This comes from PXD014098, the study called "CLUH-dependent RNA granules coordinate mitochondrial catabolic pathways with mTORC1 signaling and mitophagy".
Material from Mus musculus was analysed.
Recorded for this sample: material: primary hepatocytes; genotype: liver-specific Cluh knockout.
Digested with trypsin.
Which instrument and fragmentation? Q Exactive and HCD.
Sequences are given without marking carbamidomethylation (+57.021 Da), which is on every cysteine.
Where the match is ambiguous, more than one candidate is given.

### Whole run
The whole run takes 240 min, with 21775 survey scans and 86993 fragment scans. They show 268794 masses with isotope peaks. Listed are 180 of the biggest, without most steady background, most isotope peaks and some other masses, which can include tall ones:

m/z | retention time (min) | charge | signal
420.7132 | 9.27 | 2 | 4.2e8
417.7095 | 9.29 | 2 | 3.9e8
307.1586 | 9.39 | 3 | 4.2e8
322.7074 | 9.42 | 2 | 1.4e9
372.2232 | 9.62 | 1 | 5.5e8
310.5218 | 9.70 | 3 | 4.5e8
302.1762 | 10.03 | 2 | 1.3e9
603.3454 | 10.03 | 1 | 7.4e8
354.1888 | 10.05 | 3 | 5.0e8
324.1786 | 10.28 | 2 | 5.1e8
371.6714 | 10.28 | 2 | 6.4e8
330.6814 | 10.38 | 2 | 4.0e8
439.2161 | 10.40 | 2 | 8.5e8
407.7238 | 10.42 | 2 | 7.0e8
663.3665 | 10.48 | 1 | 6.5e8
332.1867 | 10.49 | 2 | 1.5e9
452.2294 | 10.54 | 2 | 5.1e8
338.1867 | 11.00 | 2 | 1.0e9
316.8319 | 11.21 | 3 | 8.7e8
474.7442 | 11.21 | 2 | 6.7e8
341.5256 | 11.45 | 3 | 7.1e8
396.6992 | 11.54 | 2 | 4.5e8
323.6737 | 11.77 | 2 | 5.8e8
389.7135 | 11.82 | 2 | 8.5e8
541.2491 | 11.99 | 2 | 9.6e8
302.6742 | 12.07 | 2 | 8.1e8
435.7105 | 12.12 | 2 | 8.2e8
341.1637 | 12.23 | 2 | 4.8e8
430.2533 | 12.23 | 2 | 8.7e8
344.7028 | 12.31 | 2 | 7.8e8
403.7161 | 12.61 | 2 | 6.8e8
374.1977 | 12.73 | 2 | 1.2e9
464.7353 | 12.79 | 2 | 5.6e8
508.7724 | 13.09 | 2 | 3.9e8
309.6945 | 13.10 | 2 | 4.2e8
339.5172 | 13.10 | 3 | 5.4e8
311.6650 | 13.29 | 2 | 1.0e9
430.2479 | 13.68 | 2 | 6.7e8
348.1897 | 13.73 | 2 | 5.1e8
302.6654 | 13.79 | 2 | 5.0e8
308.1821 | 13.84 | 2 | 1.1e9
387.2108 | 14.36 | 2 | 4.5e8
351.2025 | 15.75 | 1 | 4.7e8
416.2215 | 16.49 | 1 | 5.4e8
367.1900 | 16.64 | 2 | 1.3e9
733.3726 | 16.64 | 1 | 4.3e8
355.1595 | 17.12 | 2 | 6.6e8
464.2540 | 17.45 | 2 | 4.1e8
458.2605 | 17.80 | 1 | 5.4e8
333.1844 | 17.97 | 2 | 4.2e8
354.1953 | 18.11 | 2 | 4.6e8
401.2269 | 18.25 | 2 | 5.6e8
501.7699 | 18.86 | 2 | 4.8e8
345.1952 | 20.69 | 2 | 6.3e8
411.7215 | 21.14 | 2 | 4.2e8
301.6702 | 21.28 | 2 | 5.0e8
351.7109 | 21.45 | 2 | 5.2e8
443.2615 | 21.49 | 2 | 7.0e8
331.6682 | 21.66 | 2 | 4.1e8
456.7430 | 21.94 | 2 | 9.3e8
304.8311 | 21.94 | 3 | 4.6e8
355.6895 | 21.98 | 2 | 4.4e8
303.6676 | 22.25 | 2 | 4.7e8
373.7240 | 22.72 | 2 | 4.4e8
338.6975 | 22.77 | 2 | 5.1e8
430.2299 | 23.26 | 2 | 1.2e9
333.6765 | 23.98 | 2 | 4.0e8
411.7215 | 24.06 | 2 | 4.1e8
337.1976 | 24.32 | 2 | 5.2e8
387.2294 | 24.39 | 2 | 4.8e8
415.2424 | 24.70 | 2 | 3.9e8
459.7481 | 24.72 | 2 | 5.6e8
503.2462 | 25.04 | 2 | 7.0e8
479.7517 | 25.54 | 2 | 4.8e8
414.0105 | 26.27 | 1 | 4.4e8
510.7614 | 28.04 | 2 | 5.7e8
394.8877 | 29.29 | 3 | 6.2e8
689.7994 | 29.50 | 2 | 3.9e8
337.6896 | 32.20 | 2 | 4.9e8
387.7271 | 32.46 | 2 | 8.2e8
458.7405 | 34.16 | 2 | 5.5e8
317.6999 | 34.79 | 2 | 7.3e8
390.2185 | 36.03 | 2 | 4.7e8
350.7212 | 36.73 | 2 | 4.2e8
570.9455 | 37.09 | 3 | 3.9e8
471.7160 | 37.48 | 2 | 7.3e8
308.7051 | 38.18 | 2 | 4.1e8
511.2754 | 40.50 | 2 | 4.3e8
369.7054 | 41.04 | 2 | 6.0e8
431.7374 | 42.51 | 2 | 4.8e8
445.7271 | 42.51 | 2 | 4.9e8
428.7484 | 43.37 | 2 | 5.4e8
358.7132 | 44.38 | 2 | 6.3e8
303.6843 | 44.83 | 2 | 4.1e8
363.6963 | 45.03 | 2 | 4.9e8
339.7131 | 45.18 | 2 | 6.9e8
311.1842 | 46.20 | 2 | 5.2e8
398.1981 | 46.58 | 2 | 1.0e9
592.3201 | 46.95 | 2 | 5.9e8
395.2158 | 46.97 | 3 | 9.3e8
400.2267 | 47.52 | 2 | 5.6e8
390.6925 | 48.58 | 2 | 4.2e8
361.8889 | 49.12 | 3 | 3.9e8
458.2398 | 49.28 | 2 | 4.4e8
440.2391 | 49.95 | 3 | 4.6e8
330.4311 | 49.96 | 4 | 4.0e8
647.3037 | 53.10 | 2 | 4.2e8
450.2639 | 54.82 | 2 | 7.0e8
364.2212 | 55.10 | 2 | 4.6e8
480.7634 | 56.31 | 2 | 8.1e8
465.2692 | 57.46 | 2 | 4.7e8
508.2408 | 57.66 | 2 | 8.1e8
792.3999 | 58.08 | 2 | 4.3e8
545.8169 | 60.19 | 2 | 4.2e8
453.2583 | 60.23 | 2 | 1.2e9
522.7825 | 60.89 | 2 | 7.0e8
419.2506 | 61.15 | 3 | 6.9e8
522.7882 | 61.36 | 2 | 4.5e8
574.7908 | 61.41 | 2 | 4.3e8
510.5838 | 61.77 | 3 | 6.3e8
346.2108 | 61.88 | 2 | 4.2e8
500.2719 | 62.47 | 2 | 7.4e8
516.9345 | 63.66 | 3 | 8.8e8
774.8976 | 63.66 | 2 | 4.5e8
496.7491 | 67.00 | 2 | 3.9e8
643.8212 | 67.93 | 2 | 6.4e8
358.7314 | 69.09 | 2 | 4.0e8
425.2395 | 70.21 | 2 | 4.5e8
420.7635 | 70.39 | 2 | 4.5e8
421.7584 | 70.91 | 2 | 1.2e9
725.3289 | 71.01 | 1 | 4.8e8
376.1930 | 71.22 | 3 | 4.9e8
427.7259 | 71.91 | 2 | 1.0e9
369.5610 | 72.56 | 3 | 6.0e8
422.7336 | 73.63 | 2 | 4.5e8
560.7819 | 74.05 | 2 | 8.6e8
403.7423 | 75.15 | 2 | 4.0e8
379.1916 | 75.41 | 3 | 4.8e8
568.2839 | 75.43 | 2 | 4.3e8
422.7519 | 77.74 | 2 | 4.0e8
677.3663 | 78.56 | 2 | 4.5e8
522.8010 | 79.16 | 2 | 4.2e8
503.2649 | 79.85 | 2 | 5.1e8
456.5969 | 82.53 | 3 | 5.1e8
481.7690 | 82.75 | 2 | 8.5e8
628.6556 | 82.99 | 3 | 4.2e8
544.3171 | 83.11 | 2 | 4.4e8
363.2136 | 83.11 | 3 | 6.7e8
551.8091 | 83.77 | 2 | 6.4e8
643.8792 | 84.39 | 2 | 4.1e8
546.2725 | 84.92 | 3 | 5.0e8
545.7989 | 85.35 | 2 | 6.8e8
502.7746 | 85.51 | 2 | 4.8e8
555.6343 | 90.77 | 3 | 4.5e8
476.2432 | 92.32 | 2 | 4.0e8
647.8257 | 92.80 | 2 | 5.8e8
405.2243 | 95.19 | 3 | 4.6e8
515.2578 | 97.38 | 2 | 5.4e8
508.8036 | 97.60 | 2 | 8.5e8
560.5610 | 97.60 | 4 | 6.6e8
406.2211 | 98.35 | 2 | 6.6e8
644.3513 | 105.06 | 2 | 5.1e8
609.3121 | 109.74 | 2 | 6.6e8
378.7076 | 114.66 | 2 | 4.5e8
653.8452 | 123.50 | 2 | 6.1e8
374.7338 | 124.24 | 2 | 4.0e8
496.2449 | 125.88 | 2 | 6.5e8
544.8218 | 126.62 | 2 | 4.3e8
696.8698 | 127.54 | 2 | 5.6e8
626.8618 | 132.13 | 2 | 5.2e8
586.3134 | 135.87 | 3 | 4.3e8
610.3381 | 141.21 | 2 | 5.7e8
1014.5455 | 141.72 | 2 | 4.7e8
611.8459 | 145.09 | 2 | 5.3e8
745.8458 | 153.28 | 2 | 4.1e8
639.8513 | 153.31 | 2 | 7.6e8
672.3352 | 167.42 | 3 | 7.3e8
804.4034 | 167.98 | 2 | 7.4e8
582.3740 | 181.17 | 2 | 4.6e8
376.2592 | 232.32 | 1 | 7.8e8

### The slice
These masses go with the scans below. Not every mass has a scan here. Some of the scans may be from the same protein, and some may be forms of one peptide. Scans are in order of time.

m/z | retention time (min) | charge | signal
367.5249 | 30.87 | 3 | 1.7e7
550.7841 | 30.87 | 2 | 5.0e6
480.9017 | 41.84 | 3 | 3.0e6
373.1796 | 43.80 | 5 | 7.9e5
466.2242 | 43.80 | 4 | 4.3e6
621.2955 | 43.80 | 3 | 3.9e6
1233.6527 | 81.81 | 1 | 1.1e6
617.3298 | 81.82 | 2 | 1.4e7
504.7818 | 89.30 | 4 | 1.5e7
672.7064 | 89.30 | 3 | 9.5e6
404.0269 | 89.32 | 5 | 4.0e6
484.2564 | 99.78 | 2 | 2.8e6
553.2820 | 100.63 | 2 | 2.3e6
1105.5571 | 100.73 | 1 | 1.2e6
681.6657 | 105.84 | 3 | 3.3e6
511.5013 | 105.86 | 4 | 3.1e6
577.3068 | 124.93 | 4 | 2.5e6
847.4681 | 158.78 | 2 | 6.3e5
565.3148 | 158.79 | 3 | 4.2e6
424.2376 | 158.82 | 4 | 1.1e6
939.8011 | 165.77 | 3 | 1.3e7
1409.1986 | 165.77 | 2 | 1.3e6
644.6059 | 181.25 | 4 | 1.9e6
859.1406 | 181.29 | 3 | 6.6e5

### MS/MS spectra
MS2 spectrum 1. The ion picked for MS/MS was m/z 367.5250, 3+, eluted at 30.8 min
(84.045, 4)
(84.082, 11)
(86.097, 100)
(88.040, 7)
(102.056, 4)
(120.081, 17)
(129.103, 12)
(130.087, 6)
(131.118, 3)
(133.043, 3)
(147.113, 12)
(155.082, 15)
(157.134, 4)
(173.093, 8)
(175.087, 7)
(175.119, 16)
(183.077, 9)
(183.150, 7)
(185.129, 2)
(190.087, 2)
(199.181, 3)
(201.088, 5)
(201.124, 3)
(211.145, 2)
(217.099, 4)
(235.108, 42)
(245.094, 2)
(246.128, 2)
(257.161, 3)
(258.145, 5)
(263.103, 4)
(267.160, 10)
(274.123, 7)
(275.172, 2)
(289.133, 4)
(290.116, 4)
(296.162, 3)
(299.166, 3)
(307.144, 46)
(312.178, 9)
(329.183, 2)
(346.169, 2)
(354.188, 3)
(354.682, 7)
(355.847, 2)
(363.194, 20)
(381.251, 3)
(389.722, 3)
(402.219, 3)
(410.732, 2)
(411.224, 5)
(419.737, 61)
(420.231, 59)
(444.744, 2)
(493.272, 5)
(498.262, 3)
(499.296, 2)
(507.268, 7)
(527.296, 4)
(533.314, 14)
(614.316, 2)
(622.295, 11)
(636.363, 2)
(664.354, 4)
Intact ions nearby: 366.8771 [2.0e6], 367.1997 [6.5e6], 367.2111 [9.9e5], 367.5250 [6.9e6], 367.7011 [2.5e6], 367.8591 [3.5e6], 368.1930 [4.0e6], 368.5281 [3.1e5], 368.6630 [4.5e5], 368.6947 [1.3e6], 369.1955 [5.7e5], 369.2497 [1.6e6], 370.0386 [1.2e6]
Ions assigned:
175.119  y1+
312.178  y2+
299.166  y4++
363.194  y5++
419.737  y6++
493.272  y7++
329.183  y7+++
263.103  b2+
354.188  y5-H2O++
354.682  y5-NH3++
410.732  y6-H2O++
411.224  y6-NH3++
245.094  b2-H2O+
88.040  a1+
235.108  a2+
527.296  int(LQRE)
84.045  imm. E-H2O
86.097  imm. L/I
102.056  imm. E
120.081  imm. F
Interpretation: DFLQREHR 99%
From: Transducin beta-like protein 2 (Tbl2, Q9R099)

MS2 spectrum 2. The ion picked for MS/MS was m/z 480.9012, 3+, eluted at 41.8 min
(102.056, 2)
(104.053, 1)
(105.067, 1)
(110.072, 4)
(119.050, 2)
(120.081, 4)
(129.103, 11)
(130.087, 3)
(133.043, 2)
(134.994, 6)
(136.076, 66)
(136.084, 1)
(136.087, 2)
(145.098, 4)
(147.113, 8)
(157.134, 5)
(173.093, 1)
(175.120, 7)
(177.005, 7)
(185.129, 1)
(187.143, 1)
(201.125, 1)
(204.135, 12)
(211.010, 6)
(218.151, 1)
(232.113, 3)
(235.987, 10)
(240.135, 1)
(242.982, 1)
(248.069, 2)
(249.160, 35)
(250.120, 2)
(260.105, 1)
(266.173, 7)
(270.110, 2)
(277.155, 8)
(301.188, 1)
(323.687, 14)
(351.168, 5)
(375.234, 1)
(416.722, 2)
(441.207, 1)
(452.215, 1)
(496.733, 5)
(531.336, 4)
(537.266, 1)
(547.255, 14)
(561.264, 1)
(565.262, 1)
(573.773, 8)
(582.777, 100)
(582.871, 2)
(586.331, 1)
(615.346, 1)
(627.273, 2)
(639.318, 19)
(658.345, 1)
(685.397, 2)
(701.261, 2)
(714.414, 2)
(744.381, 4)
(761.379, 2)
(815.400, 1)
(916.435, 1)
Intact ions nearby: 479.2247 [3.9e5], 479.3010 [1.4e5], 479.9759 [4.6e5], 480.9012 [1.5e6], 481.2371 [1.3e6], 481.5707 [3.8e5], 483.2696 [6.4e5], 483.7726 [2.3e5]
Ions assigned:
175.120  y1+
375.234  y3+
531.336  y4+
266.173  y4++
323.687  y5++
761.379  y6+
416.722  y7++
496.733  y8++
547.255  y9++
582.777  y10++
639.318  y11++
277.155  b2+
815.400  y7-NH3+
573.773  y10-H2O++
249.160  a2+
145.098  int(AT-CO)
157.134  int(LA-CO)
173.093  int(AT)
185.129  int(LA)
201.125  int(TV)
133.043  imm. C(cam)
136.076  imm. Y
Interpretation: YLATCADDRTVR 99%
From: Transducin beta-like protein 2 (Tbl2, Q9R099)

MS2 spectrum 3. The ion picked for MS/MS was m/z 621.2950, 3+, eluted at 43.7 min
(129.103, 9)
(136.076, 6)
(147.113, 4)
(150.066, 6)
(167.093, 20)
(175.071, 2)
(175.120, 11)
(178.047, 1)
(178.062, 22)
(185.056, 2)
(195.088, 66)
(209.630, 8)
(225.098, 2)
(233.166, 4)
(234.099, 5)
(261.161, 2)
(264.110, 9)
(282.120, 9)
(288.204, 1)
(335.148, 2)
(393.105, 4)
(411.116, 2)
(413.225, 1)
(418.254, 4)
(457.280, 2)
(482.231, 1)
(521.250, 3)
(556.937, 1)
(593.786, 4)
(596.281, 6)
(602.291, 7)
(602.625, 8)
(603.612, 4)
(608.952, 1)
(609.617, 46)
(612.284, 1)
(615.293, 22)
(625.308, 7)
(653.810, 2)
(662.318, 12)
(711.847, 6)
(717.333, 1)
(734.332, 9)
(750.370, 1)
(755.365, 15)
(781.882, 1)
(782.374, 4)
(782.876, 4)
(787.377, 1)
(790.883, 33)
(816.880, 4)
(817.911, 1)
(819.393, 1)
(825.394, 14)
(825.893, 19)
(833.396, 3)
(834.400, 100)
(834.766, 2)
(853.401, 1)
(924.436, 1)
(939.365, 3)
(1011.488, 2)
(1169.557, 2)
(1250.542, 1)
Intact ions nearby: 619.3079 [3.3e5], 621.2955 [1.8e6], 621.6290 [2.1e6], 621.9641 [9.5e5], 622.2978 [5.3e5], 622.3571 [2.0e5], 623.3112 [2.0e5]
Ions assigned:
175.120  y1+
418.254  y3+
209.630  y3++
593.786  y10++
662.318  y11++
711.847  y12++
755.365  y13++
790.883  y14++
834.400  y15++
602.291  y16+++
195.088  b2+
282.120  b3+
717.333  y6-NH3+
781.882  y14-H2O++
782.374  y14-NH3++
825.394  y15-H2O++
825.893  y15-NH3++
264.110  b3-H2O+
335.148  b4-H2O+
521.250  b6-H2O+
482.231  b10-H2O++
167.093  a2+
615.293  precursor-H2O+++
225.098  int(HS)
602.625  y16+++ isotope
782.876  y14-NH3++ isotope
Interpretation: GHSASVHSFAFSNDSRR 99%
From: Transducin beta-like protein 2 (Tbl2, Q9R099)

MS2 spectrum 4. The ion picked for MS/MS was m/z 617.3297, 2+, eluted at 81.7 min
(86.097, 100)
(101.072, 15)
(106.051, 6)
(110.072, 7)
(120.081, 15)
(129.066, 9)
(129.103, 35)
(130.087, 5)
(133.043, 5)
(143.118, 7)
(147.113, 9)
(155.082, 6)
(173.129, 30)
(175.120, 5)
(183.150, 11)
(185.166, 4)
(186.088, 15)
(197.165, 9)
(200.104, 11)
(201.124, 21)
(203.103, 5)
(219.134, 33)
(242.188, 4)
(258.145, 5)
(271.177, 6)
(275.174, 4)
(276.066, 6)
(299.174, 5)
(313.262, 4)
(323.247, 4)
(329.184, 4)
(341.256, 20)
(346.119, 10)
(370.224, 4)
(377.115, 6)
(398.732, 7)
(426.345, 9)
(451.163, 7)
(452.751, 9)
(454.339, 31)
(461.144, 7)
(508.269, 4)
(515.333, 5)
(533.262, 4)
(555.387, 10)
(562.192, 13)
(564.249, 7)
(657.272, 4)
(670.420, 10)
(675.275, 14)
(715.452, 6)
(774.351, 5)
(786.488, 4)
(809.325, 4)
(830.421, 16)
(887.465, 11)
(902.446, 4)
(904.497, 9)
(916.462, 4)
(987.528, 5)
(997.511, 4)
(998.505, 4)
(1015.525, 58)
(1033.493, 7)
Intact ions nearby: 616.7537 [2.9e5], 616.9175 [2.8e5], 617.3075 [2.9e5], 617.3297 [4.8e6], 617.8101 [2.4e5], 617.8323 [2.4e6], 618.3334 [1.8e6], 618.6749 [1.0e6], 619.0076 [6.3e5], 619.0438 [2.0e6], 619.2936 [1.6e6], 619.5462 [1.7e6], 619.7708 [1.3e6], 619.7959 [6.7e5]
Ions assigned:
106.051  y1+
219.134  y2+
564.249  y5+
242.188  b2+
341.256  b3+
454.339  b4+
555.387  b5+
670.420  b6+
887.465  b8+
1015.525  b9+
508.269  b9++
201.124  y2-H2O+
329.184  y3-H2O+
323.247  b3-H2O+
997.511  b9-H2O+
998.505  b9-NH3+
313.262  a3+
426.345  a4+
987.528  a9+
186.088  int(GQ)
276.066  int(DC)
299.174  int(GQL)
346.119  int(CGQ)
377.115  int(TDC)
461.144  int(DCGQ)
86.097  imm. L/I
101.072  imm. Q
133.043  imm. C(cam)
Interpretation: KIVITDCGQLS 99%
From: Peptidyl-prolyl cis-trans isomerase F, mitochondrial (Ppif, Q99KR7)

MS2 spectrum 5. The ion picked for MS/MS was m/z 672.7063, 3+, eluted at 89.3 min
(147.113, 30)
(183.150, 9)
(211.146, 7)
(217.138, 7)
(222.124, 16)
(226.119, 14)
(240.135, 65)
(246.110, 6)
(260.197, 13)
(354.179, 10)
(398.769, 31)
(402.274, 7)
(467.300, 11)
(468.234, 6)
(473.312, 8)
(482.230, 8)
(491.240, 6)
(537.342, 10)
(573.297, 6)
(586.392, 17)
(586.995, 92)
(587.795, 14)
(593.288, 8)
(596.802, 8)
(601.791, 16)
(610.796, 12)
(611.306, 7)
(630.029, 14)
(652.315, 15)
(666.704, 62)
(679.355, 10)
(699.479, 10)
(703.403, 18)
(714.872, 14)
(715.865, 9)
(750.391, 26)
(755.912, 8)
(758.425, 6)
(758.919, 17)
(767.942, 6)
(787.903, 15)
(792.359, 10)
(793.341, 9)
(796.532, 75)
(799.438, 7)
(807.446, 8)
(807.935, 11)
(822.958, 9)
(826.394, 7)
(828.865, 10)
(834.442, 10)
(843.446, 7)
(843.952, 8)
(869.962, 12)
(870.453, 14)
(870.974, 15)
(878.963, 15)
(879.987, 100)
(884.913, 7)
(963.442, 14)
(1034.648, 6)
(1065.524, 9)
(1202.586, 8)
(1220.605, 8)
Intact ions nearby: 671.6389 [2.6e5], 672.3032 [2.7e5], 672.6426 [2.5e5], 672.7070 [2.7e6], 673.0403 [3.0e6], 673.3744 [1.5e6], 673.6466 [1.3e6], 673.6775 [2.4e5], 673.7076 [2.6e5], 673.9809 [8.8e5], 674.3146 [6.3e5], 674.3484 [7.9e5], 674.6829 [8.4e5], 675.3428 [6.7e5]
Ions assigned:
147.113  y1+
260.197  y2+
402.274  y4+
473.312  y5+
586.392  y6+
699.479  y7+
796.532  y8+
398.769  y8++
467.300  y9++
1034.648  y10+
703.403  y13++
879.987  y16++
586.995  y16+++
610.796  b10++
715.865  b12++
843.446  b15++
878.963  b16++
758.425  y14-H2O++
758.919  y14-NH3++
822.958  y15-NH3++
870.974  y16-H2O++
240.135  b2-H2O+
1065.524  b9-H2O+
1202.586  b10-H2O+
601.791  b10-H2O++
834.442  b15-H2O++
869.962  b16-H2O++
870.453  b16-NH3++
666.704  precursor-H2O+++
183.150  int(PL-CO)
211.146  int(PL)
226.119  int(PQ)
354.179  int(PQQ)
491.240  int(PQQH)
537.342  int(PLLAAA)
843.952  b15++ isotope
Interpretation: EKPQQHSFTHPLLAAALK 99%
From: Transducin beta-like protein 2 (Tbl2, Q9R099)

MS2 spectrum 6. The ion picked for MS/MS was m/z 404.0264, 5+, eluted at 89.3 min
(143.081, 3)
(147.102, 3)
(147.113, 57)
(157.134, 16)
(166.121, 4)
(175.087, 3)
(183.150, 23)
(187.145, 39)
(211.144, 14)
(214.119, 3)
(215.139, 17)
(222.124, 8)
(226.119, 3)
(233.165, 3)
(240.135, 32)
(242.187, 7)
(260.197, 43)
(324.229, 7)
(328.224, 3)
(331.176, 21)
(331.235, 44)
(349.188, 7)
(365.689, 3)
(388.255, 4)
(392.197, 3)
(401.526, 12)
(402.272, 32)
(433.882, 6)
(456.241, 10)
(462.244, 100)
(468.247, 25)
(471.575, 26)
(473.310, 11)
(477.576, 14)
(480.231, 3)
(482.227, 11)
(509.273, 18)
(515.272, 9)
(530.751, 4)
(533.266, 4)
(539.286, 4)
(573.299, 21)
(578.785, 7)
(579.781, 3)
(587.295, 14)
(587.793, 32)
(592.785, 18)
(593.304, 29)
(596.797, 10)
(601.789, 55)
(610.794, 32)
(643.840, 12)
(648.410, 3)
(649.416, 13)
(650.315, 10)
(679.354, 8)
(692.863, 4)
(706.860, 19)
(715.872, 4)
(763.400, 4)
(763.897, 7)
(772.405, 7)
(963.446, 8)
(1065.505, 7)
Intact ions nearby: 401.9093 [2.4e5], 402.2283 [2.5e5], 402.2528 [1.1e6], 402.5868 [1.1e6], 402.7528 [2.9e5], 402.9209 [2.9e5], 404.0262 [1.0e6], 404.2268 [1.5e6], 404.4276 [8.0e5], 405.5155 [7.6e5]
Same neutral mass as scan 5, in a different charge state and at about the same time. The peaks in common include that scan's b10++, y1+, y2+, y4+ and y5+.
Ions assigned:
147.113  y1+
260.197  y2+
331.235  y3+
166.121  y3++
402.272  y4+
473.310  y5+
610.794  b10++
477.576  b12+++
772.405  b13++
515.272  b13+++
242.187  y2-H2O+
240.135  b2-H2O+
593.304  b5-H2O+
365.689  b6-H2O++
1065.505  b9-H2O+
533.266  b9-H2O++
601.789  b10-H2O++
650.315  b11-H2O++
706.860  b12-H2O++
763.400  b13-H2O++
763.897  b13-NH3++
143.081  int(AA)
183.150  int(PL-CO)
211.144  int(PL)
214.119  int(AAA)
226.119  int(PQ)
324.229  int(PLL)
Interpretation: EKPQQHSFTHPLLAAALK 90%
From: Transducin beta-like protein 2 (Tbl2, Q9R099)

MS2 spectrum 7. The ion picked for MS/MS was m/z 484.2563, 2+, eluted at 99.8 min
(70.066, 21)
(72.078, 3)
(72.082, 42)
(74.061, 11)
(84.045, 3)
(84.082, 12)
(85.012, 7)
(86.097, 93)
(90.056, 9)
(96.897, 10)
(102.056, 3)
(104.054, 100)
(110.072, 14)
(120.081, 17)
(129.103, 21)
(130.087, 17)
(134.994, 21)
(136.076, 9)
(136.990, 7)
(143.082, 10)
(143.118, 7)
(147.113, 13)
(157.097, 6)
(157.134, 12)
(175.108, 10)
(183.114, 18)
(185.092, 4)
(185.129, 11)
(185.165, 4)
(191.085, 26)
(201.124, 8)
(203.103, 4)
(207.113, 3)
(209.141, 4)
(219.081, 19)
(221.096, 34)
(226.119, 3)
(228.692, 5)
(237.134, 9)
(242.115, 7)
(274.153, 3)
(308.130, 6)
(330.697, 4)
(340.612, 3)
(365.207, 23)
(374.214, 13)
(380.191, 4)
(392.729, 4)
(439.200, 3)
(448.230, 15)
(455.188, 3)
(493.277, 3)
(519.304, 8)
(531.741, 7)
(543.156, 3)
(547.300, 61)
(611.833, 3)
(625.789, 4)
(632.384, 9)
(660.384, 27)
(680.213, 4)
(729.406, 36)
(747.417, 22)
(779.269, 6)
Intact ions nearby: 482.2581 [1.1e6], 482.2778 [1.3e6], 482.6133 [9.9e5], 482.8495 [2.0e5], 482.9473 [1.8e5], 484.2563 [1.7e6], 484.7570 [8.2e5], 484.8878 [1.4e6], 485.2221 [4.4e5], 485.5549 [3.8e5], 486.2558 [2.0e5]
Ions assigned:
90.056  y1+
221.096  y2+
308.130  y3+
237.134  b2+
448.230  b5+
547.300  b6+
274.153  b6++
660.384  b7+
330.697  b7++
747.417  b8+
374.214  b8++
729.406  b8-H2O+
365.207  b8-H2O++
209.141  a2+
519.304  a6+
129.103  int(VG-CO)
157.097  int(VG)
183.114  int(LS-H2O)
191.085  int(SM-CO)
201.124  int(LS)
219.081  int(SM)
70.066  imm. P
72.082  imm. V
86.097  imm. L/I
104.054  imm. M
110.072  imm. H
Interpretation: HVGPGVLSMA 99%
From: Peptidyl-prolyl cis-trans isomerase F, mitochondrial (Ppif, Q99KR7)

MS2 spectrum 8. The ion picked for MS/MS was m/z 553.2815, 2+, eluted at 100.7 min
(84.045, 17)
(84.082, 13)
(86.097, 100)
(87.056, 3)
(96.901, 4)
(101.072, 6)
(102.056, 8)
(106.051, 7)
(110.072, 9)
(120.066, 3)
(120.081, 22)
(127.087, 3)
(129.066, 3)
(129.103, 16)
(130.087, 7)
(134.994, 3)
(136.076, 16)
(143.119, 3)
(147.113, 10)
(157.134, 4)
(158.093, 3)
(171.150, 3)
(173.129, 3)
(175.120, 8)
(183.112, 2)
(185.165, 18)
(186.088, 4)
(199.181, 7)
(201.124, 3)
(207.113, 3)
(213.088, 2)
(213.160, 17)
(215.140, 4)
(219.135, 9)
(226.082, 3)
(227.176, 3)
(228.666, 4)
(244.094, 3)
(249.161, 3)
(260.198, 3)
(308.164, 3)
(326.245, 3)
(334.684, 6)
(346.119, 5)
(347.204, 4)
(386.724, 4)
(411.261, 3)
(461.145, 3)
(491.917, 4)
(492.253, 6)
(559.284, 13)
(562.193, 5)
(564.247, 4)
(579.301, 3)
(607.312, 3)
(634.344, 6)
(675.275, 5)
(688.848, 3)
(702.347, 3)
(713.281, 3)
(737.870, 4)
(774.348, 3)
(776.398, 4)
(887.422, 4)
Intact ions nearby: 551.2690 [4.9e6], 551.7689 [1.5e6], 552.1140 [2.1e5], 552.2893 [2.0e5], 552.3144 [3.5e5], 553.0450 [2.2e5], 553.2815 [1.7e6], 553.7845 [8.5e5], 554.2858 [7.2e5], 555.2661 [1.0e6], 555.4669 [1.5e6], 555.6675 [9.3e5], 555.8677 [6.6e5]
Compared with scan 4, this peptide measures about 128.10 Da lighter. Recurring here: scan 4's y1+, y2+ and y5+. Moved by the same mass: scan 4's b3+ to 213.160 (b2+ here), b4+ to 326.245 (b3+ here), b9+ to 887.422 (b8+ here).
Ions assigned:
106.051  y1+
219.135  y2+
564.247  y5+
213.160  b2+
326.245  b3+
702.347  b6+
887.422  b8+
201.124  y2-H2O+
185.165  a2+
346.119  int(CGQ)
461.145  int(DCGQ)
84.045  imm. Q-NH3
86.097  imm. L/I
101.072  imm. Q
Interpretation: IVITDCGQLS 99%
From: Peptidyl-prolyl cis-trans isomerase F, mitochondrial (Ppif, Q99KR7)

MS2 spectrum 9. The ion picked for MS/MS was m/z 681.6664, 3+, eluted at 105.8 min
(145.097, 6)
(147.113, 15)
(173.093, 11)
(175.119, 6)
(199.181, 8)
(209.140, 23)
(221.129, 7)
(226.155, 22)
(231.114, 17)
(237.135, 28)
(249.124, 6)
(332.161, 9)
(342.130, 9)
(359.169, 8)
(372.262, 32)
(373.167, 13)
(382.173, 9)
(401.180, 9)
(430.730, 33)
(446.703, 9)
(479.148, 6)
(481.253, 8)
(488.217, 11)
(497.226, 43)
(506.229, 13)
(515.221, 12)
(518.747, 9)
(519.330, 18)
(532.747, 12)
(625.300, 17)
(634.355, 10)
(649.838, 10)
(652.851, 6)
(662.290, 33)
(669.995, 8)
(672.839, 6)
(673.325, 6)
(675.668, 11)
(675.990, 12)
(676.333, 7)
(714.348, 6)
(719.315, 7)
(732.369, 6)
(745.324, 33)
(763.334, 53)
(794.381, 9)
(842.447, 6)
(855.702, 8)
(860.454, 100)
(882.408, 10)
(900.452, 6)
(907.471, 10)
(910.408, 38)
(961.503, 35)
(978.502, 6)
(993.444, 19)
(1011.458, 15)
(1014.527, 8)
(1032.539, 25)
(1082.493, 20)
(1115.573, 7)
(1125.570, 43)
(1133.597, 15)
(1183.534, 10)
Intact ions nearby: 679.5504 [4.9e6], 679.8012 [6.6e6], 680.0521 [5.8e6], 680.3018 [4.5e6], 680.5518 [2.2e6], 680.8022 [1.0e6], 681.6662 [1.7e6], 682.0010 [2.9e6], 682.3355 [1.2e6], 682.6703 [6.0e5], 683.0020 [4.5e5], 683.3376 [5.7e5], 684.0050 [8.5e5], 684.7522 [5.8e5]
Ions assigned:
147.113  y1+
372.262  y3+
519.330  y4+
634.355  y5+
860.454  y7+
430.730  y7++
961.503  y8+
481.253  y8++
1032.539  y9+
1133.597  y10+
401.180  b3+
515.221  b5+
662.290  b6+
763.334  b7+
382.173  b7++
910.408  b8+
1011.458  b9+
506.229  b9++
1082.493  b10+
1183.534  b11+
842.447  y7-H2O+
1014.527  y9-H2O+
1115.573  y10-H2O+
745.324  b7-H2O+
373.167  b7-H2O++
446.703  b8-H2O++
993.444  b9-H2O+
497.226  b9-H2O++
532.747  b10-H2O++
882.408  a8+
675.668  precursor-H2O+++
675.990  precursor-NH3+++
145.097  int(TA-CO)
173.093  int(TA)
221.129  int(FT-CO)
226.155  int(PK)
231.114  int(FT-H2O)
249.124  int(FT)
342.130  int(PED)
714.348  int(PEDFPK)
Interpretation: REDGGFTFTATPEDFPKK 99%
From: Transducin beta-like protein 2 (Tbl2, Q9R099)

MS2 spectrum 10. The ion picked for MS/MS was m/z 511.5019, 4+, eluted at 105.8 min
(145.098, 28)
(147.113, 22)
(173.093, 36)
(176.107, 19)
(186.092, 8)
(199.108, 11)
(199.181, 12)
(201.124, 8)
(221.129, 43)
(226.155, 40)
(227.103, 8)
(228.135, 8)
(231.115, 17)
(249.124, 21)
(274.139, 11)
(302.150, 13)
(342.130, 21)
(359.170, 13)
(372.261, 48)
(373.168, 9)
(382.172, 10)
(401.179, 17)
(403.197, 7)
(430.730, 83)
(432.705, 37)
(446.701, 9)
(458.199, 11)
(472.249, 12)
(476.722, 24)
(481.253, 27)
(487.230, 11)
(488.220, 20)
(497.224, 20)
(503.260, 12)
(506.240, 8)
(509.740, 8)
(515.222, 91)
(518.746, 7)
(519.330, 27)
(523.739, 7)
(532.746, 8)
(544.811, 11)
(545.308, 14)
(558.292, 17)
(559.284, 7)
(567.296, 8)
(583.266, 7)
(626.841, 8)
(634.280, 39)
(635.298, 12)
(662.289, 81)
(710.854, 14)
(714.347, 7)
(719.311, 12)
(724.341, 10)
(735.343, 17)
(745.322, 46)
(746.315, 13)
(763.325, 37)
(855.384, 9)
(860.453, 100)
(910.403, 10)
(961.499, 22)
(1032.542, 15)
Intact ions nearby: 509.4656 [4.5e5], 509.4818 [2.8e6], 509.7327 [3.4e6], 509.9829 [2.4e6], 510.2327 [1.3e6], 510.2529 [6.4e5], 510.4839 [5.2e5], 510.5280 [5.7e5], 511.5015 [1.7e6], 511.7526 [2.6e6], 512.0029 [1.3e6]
Same neutral mass as scan 9, in a different charge state and at about the same time. Recurring here: that scan's y1+, y3+, y4+, y7+, y7++, y8+, y8++ and y9+.
Ions assigned:
147.113  y1+
372.261  y3+
519.330  y4+
860.453  y7+
430.730  y7++
961.499  y8+
481.253  y8++
1032.542  y9+
567.296  y10++
401.179  b3+
458.199  b4+
515.222  b5+
662.289  b6+
382.172  b7++
910.403  b8+
472.249  y8-H2O++
558.292  y10-H2O++
745.322  b7-H2O+
746.315  b7-NH3+
373.168  b7-H2O++
446.701  b8-H2O++
497.224  b9-H2O++
532.746  b10-H2O++
583.266  b11-H2O++
487.230  a5+
145.098  int(TA-CO)
173.093  int(TA)
199.108  int(TP)
221.129  int(FT-CO)
226.155  int(PK)
227.103  int(PE)
231.115  int(FT-H2O)
249.124  int(FT)
274.139  int(TAT)
342.130  int(PED)
714.347  int(PEDFPK)
Interpretation: REDGGFTFTATPEDFPKK 99%
From: Transducin beta-like protein 2 (Tbl2, Q9R099)

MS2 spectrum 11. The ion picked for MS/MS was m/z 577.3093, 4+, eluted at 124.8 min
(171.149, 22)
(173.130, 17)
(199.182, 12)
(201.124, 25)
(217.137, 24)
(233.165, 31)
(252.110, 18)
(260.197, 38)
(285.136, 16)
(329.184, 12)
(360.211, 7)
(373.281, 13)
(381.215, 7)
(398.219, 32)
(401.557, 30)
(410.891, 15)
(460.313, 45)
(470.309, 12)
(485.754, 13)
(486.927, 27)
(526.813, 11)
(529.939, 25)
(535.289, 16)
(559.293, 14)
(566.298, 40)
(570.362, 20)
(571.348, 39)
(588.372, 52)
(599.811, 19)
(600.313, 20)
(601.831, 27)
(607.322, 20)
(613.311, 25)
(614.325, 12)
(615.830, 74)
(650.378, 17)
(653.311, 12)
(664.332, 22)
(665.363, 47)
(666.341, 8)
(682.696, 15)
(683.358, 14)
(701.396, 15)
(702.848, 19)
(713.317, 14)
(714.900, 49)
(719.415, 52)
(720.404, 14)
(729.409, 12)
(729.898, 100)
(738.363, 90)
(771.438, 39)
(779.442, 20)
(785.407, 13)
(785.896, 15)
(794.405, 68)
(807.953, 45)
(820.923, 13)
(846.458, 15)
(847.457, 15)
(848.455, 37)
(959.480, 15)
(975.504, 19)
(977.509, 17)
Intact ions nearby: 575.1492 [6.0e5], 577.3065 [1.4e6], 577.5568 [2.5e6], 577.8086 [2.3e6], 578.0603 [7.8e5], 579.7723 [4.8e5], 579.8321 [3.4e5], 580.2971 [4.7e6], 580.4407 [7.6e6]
Ions assigned:
260.197  y2+
373.281  y3+
460.313  y4+
588.372  y5+
719.415  y6+
360.211  y6++
848.455  y7+
977.509  y8+
847.457  y15++
682.696  y18+++
398.219  b3+
613.311  b5+
566.298  b10++
615.830  b11++
410.891  b11+++
665.363  b12++
486.927  b13+++
794.405  b14++
529.939  b14+++
570.362  y5-H2O+
571.348  y5-NH3+
701.396  y6-H2O+
959.480  y8-H2O+
607.322  b11-NH3++
785.407  b14-H2O++
785.896  b14-NH3++
233.165  a2+
173.130  int(SL-CO)
201.124  int(SL)
252.110  int(HN)
285.136  int(FH)
329.184  int(QSL)
Interpretation: LFHNTPGHRAVVEEMQSLLK 99%
From: Transducin beta-like protein 2 (Tbl2, Q9R099)

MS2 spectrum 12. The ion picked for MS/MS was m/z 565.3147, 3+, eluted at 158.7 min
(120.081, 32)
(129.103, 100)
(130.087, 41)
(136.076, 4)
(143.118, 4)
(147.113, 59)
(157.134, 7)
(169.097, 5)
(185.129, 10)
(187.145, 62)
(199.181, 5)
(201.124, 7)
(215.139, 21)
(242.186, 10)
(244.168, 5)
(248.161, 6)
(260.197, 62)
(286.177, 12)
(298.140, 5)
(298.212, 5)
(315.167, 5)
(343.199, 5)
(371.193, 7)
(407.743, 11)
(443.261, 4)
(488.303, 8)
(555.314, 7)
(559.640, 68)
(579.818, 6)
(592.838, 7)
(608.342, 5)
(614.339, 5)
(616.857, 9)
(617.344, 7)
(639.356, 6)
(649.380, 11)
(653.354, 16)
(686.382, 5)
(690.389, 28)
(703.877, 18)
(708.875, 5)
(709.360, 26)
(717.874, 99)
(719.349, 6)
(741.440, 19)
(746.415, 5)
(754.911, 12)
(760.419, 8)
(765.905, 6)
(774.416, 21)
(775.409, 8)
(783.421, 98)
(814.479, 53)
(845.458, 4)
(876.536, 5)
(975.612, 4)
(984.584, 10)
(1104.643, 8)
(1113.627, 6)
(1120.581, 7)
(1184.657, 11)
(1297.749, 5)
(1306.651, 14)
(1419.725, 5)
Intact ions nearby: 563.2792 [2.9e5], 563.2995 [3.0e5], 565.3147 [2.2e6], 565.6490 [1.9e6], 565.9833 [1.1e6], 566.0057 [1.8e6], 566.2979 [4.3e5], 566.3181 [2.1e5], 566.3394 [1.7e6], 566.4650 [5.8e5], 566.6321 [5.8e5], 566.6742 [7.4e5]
Ions assigned:
147.113  y1+
260.197  y2+
876.536  y7+
488.303  y8++
1104.643  y9+
616.857  y10++
690.389  y11++
754.911  y12++
783.421  y13++
315.167  b3+
579.818  b10++
653.354  b11++
717.874  b12++
774.416  b13++
129.103  y1-H2O+
130.087  y1-NH3+
242.186  y2-H2O+
746.415  y6-NH3+
608.342  y10-NH3++
169.097  b2-NH3+
298.140  b3-NH3+
708.875  b12-H2O++
709.360  b12-NH3++
765.905  b13-NH3++
559.640  precursor-NH3+++
120.081  imm. F
Interpretation: KGEFQEVLRAFELK 99%
From: Transducin beta-like protein 2 (Tbl2, Q9R099)
Probably mixed in: TIAIIAEGIPEALTRK (3+, m/z 566.01): b2+ 215.139, b3+ 286.177, y7+ 814.479, y9+ 984.584, y10+ 1113.627, y12+ 1297.749

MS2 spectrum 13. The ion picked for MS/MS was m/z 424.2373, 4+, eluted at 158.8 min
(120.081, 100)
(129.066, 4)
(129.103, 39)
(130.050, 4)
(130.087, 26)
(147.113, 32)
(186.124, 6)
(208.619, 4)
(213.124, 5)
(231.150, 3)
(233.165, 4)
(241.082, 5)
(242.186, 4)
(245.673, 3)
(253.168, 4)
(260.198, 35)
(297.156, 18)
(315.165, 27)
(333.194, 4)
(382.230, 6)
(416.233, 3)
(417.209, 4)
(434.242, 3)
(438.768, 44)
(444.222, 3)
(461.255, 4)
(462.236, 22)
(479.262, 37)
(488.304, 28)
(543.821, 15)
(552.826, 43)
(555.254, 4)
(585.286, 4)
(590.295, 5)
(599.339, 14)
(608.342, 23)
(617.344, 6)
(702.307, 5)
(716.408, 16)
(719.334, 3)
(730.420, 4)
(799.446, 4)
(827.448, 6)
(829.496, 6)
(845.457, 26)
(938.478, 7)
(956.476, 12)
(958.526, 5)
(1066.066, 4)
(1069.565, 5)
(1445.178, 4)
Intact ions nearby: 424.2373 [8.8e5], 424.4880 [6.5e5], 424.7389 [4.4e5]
Same neutral mass as scan 12, in a different charge state and at about the same time. The peaks in common include that scan's b3+, y1+, y2+ and y8++.
Ions assigned:
147.113  y1+
260.198  y2+
382.230  y6++
438.768  y7++
488.304  y8++
552.826  y9++
186.124  b2+
315.165  b3+
462.236  b4+
590.295  b5+
719.334  b6+
129.103  y1-H2O+
130.087  y1-NH3+
242.186  y2-H2O+
543.821  y9-H2O++
608.342  y10-NH3++
297.156  b3-H2O+
444.222  b4-H2O+
702.307  b6-NH3+
434.242  a4+
120.081  imm. F
Interpretation: KGEFQEVLRAFELK 99%
From: Transducin beta-like protein 2 (Tbl2, Q9R099)

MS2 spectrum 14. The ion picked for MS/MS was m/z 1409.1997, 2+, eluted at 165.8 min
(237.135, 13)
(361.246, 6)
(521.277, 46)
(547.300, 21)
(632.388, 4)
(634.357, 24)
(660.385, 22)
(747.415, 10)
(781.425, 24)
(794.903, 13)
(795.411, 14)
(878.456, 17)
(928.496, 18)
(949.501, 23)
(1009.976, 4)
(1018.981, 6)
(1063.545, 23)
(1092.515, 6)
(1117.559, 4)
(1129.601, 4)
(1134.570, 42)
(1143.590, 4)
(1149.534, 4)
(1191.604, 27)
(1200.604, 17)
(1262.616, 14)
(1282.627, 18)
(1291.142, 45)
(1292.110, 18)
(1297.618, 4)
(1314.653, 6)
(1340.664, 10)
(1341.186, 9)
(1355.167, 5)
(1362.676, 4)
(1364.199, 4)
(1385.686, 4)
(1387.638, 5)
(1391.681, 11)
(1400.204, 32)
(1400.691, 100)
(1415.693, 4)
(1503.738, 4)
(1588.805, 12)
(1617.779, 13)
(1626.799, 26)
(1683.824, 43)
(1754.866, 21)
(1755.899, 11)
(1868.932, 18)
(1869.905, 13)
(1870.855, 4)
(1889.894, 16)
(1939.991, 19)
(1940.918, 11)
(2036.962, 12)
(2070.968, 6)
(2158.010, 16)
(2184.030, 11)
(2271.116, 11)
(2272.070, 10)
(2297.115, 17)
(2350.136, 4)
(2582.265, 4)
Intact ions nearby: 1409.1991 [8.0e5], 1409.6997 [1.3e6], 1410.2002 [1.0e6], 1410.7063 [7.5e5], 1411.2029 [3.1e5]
Compared with scan 7, the neutral mass is about 1849.89 Da heavier. Shared peaks include scan 7's b2+, b6+, b7+ and b8+. Moved by the same mass: that scan's y2+ to 2070.968 (y19+ here), y3+ to 2158.010 (y20+ here).
Ions assigned:
361.246  y3+
521.277  y4+
634.357  y5+
781.425  y6+
928.496  y7+
1143.590  y9+
1200.604  y10+
1314.653  y11+
1415.693  y12+
1626.799  y14+
1683.824  y15+
1754.866  y16+
1868.932  y17+
2070.968  y19+
2158.010  y20+
2271.116  y21+
1262.616  y24++
1291.142  y25++
1340.664  y26++
237.135  b2+
547.300  b6+
660.385  b7+
747.415  b8+
878.456  b9+
949.501  b10+
1063.545  b11+
1134.570  b12+
1191.604  b13+
1503.738  b16+
1617.779  b17+
1889.894  b20+
2036.962  b21+
1018.981  b21++
2184.030  b22+
1092.515  b22++
2297.115  b23+
1297.618  y11-NH3+
1282.627  y25-NH3++
1117.559  b12-NH3+
1385.686  b15-NH3+
1009.976  b21-H2O++
632.388  a7+
1400.204  precursor-H2O++
1400.691  precursor-NH3++
Interpretation: HVGPGVLSMANAGPNTNGSQFFICTIK 99%
From: Peptidyl-prolyl cis-trans isomerase F, mitochondrial (Ppif, Q99KR7)

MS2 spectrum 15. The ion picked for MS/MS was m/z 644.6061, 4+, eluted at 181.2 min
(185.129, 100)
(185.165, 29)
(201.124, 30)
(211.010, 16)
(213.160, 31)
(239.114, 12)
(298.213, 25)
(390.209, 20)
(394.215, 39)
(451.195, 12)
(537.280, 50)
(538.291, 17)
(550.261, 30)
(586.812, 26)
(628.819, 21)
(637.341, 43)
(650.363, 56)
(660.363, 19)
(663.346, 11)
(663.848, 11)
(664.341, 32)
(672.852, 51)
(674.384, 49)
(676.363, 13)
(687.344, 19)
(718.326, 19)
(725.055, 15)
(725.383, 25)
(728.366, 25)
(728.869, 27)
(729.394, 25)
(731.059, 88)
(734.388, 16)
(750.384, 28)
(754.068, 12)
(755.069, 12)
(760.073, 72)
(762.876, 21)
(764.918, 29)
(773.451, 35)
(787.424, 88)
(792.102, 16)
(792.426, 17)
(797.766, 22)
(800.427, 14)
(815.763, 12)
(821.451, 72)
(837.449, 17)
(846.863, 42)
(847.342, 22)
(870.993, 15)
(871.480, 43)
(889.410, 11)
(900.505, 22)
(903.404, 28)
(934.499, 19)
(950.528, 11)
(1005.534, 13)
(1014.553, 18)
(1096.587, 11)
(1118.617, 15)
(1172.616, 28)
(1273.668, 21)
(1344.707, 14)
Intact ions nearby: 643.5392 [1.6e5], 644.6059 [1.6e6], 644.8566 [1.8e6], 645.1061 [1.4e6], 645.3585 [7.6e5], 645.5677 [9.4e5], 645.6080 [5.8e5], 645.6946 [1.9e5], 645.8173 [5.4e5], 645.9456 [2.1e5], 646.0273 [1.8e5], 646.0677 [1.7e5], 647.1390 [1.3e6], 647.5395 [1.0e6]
Ions assigned:
390.209  y3+
537.280  y4+
650.363  y5+
787.424  y6+
394.215  y6++
900.505  y7+
1014.553  y8+
1172.616  y10+
586.812  y10++
1273.668  y11+
637.341  y11++
1344.707  y12+
672.852  y12++
729.394  y13++
764.918  y14++
821.451  y15++
870.993  y16++
660.363  y18+++
731.059  y20+++
760.073  y21+++
797.766  y22+++
185.129  b2+
298.213  b3+
934.499  b9+
1118.617  b11+
628.819  y11-NH3++
663.848  y12-H2O++
664.341  y12-NH3++
185.165  int(VL-CO)
201.124  int(LS)
213.160  int(VL)
239.114  int(TH)
451.195  int(PDTH)
550.261  int(PDTHV)
663.346  int(PDTHVL)
Interpretation: LALSPDTHVLALATGTNIHLFNTR 99%
From: Transducin beta-like protein 2 (Tbl2, Q9R099)

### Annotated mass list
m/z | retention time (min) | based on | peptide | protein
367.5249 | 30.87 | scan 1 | DFLQREHR | Tbl2
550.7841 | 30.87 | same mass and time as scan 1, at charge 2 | DFLQREHR | Tbl2
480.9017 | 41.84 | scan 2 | YLATCADDRTVR | Tbl2
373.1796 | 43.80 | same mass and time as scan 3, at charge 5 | GHSASVHSFAFSNDSRR | Tbl2
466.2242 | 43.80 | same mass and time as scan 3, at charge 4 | GHSASVHSFAFSNDSRR | Tbl2
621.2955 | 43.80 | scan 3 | GHSASVHSFAFSNDSRR | Tbl2
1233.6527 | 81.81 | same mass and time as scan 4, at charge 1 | KIVITDCGQLS | Ppif
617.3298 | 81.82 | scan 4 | KIVITDCGQLS | Ppif
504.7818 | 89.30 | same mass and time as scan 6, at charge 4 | EKPQQHSFTHPLLAAALK | Tbl2
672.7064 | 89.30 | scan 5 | EKPQQHSFTHPLLAAALK | Tbl2
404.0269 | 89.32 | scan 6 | EKPQQHSFTHPLLAAALK | Tbl2
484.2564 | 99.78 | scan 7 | HVGPGVLSMA | Ppif
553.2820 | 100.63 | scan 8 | IVITDCGQLS | Ppif
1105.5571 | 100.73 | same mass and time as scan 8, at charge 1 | IVITDCGQLS | Ppif
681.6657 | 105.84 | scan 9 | REDGGFTFTATPEDFPKK | Tbl2
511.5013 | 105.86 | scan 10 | REDGGFTFTATPEDFPKK | Tbl2
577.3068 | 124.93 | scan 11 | LFHNTPGHRAVVEEMQSLLK | Tbl2
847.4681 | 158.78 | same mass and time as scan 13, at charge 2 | KGEFQEVLRAFELK | Tbl2
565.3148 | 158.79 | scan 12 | KGEFQEVLRAFELK | Tbl2
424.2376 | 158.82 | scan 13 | KGEFQEVLRAFELK | Tbl2
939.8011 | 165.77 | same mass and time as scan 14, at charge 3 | HVGPGVLSMANAGPNTNGSQFFICTIK | Ppif
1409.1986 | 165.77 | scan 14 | HVGPGVLSMANAGPNTNGSQFFICTIK | Ppif
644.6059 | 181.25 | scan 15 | LALSPDTHVLALATGTNIHLFNTR | Tbl2
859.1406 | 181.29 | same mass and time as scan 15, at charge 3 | LALSPDTHVLALATGTNIHLFNTR | Tbl2

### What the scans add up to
- Scans 1, 2, 3, 5, 6, 9, 10, 11, 12, 13 and 15: 8 peptides of Transducin beta-like protein 2 (Tbl2, Q9R099). These scans cover residues 66-83, 100-111, 117-124, 165-182, 259-289, 332-355 and 393-412 of its 442 residues.
- Scans 4, 7, 8 and 14: 4 peptides of Peptidyl-prolyl cis-trans isomerase F, mitochondrial (Ppif, Q99KR7). These scans cover residues 133-159 and 196-206 of its 206 residues.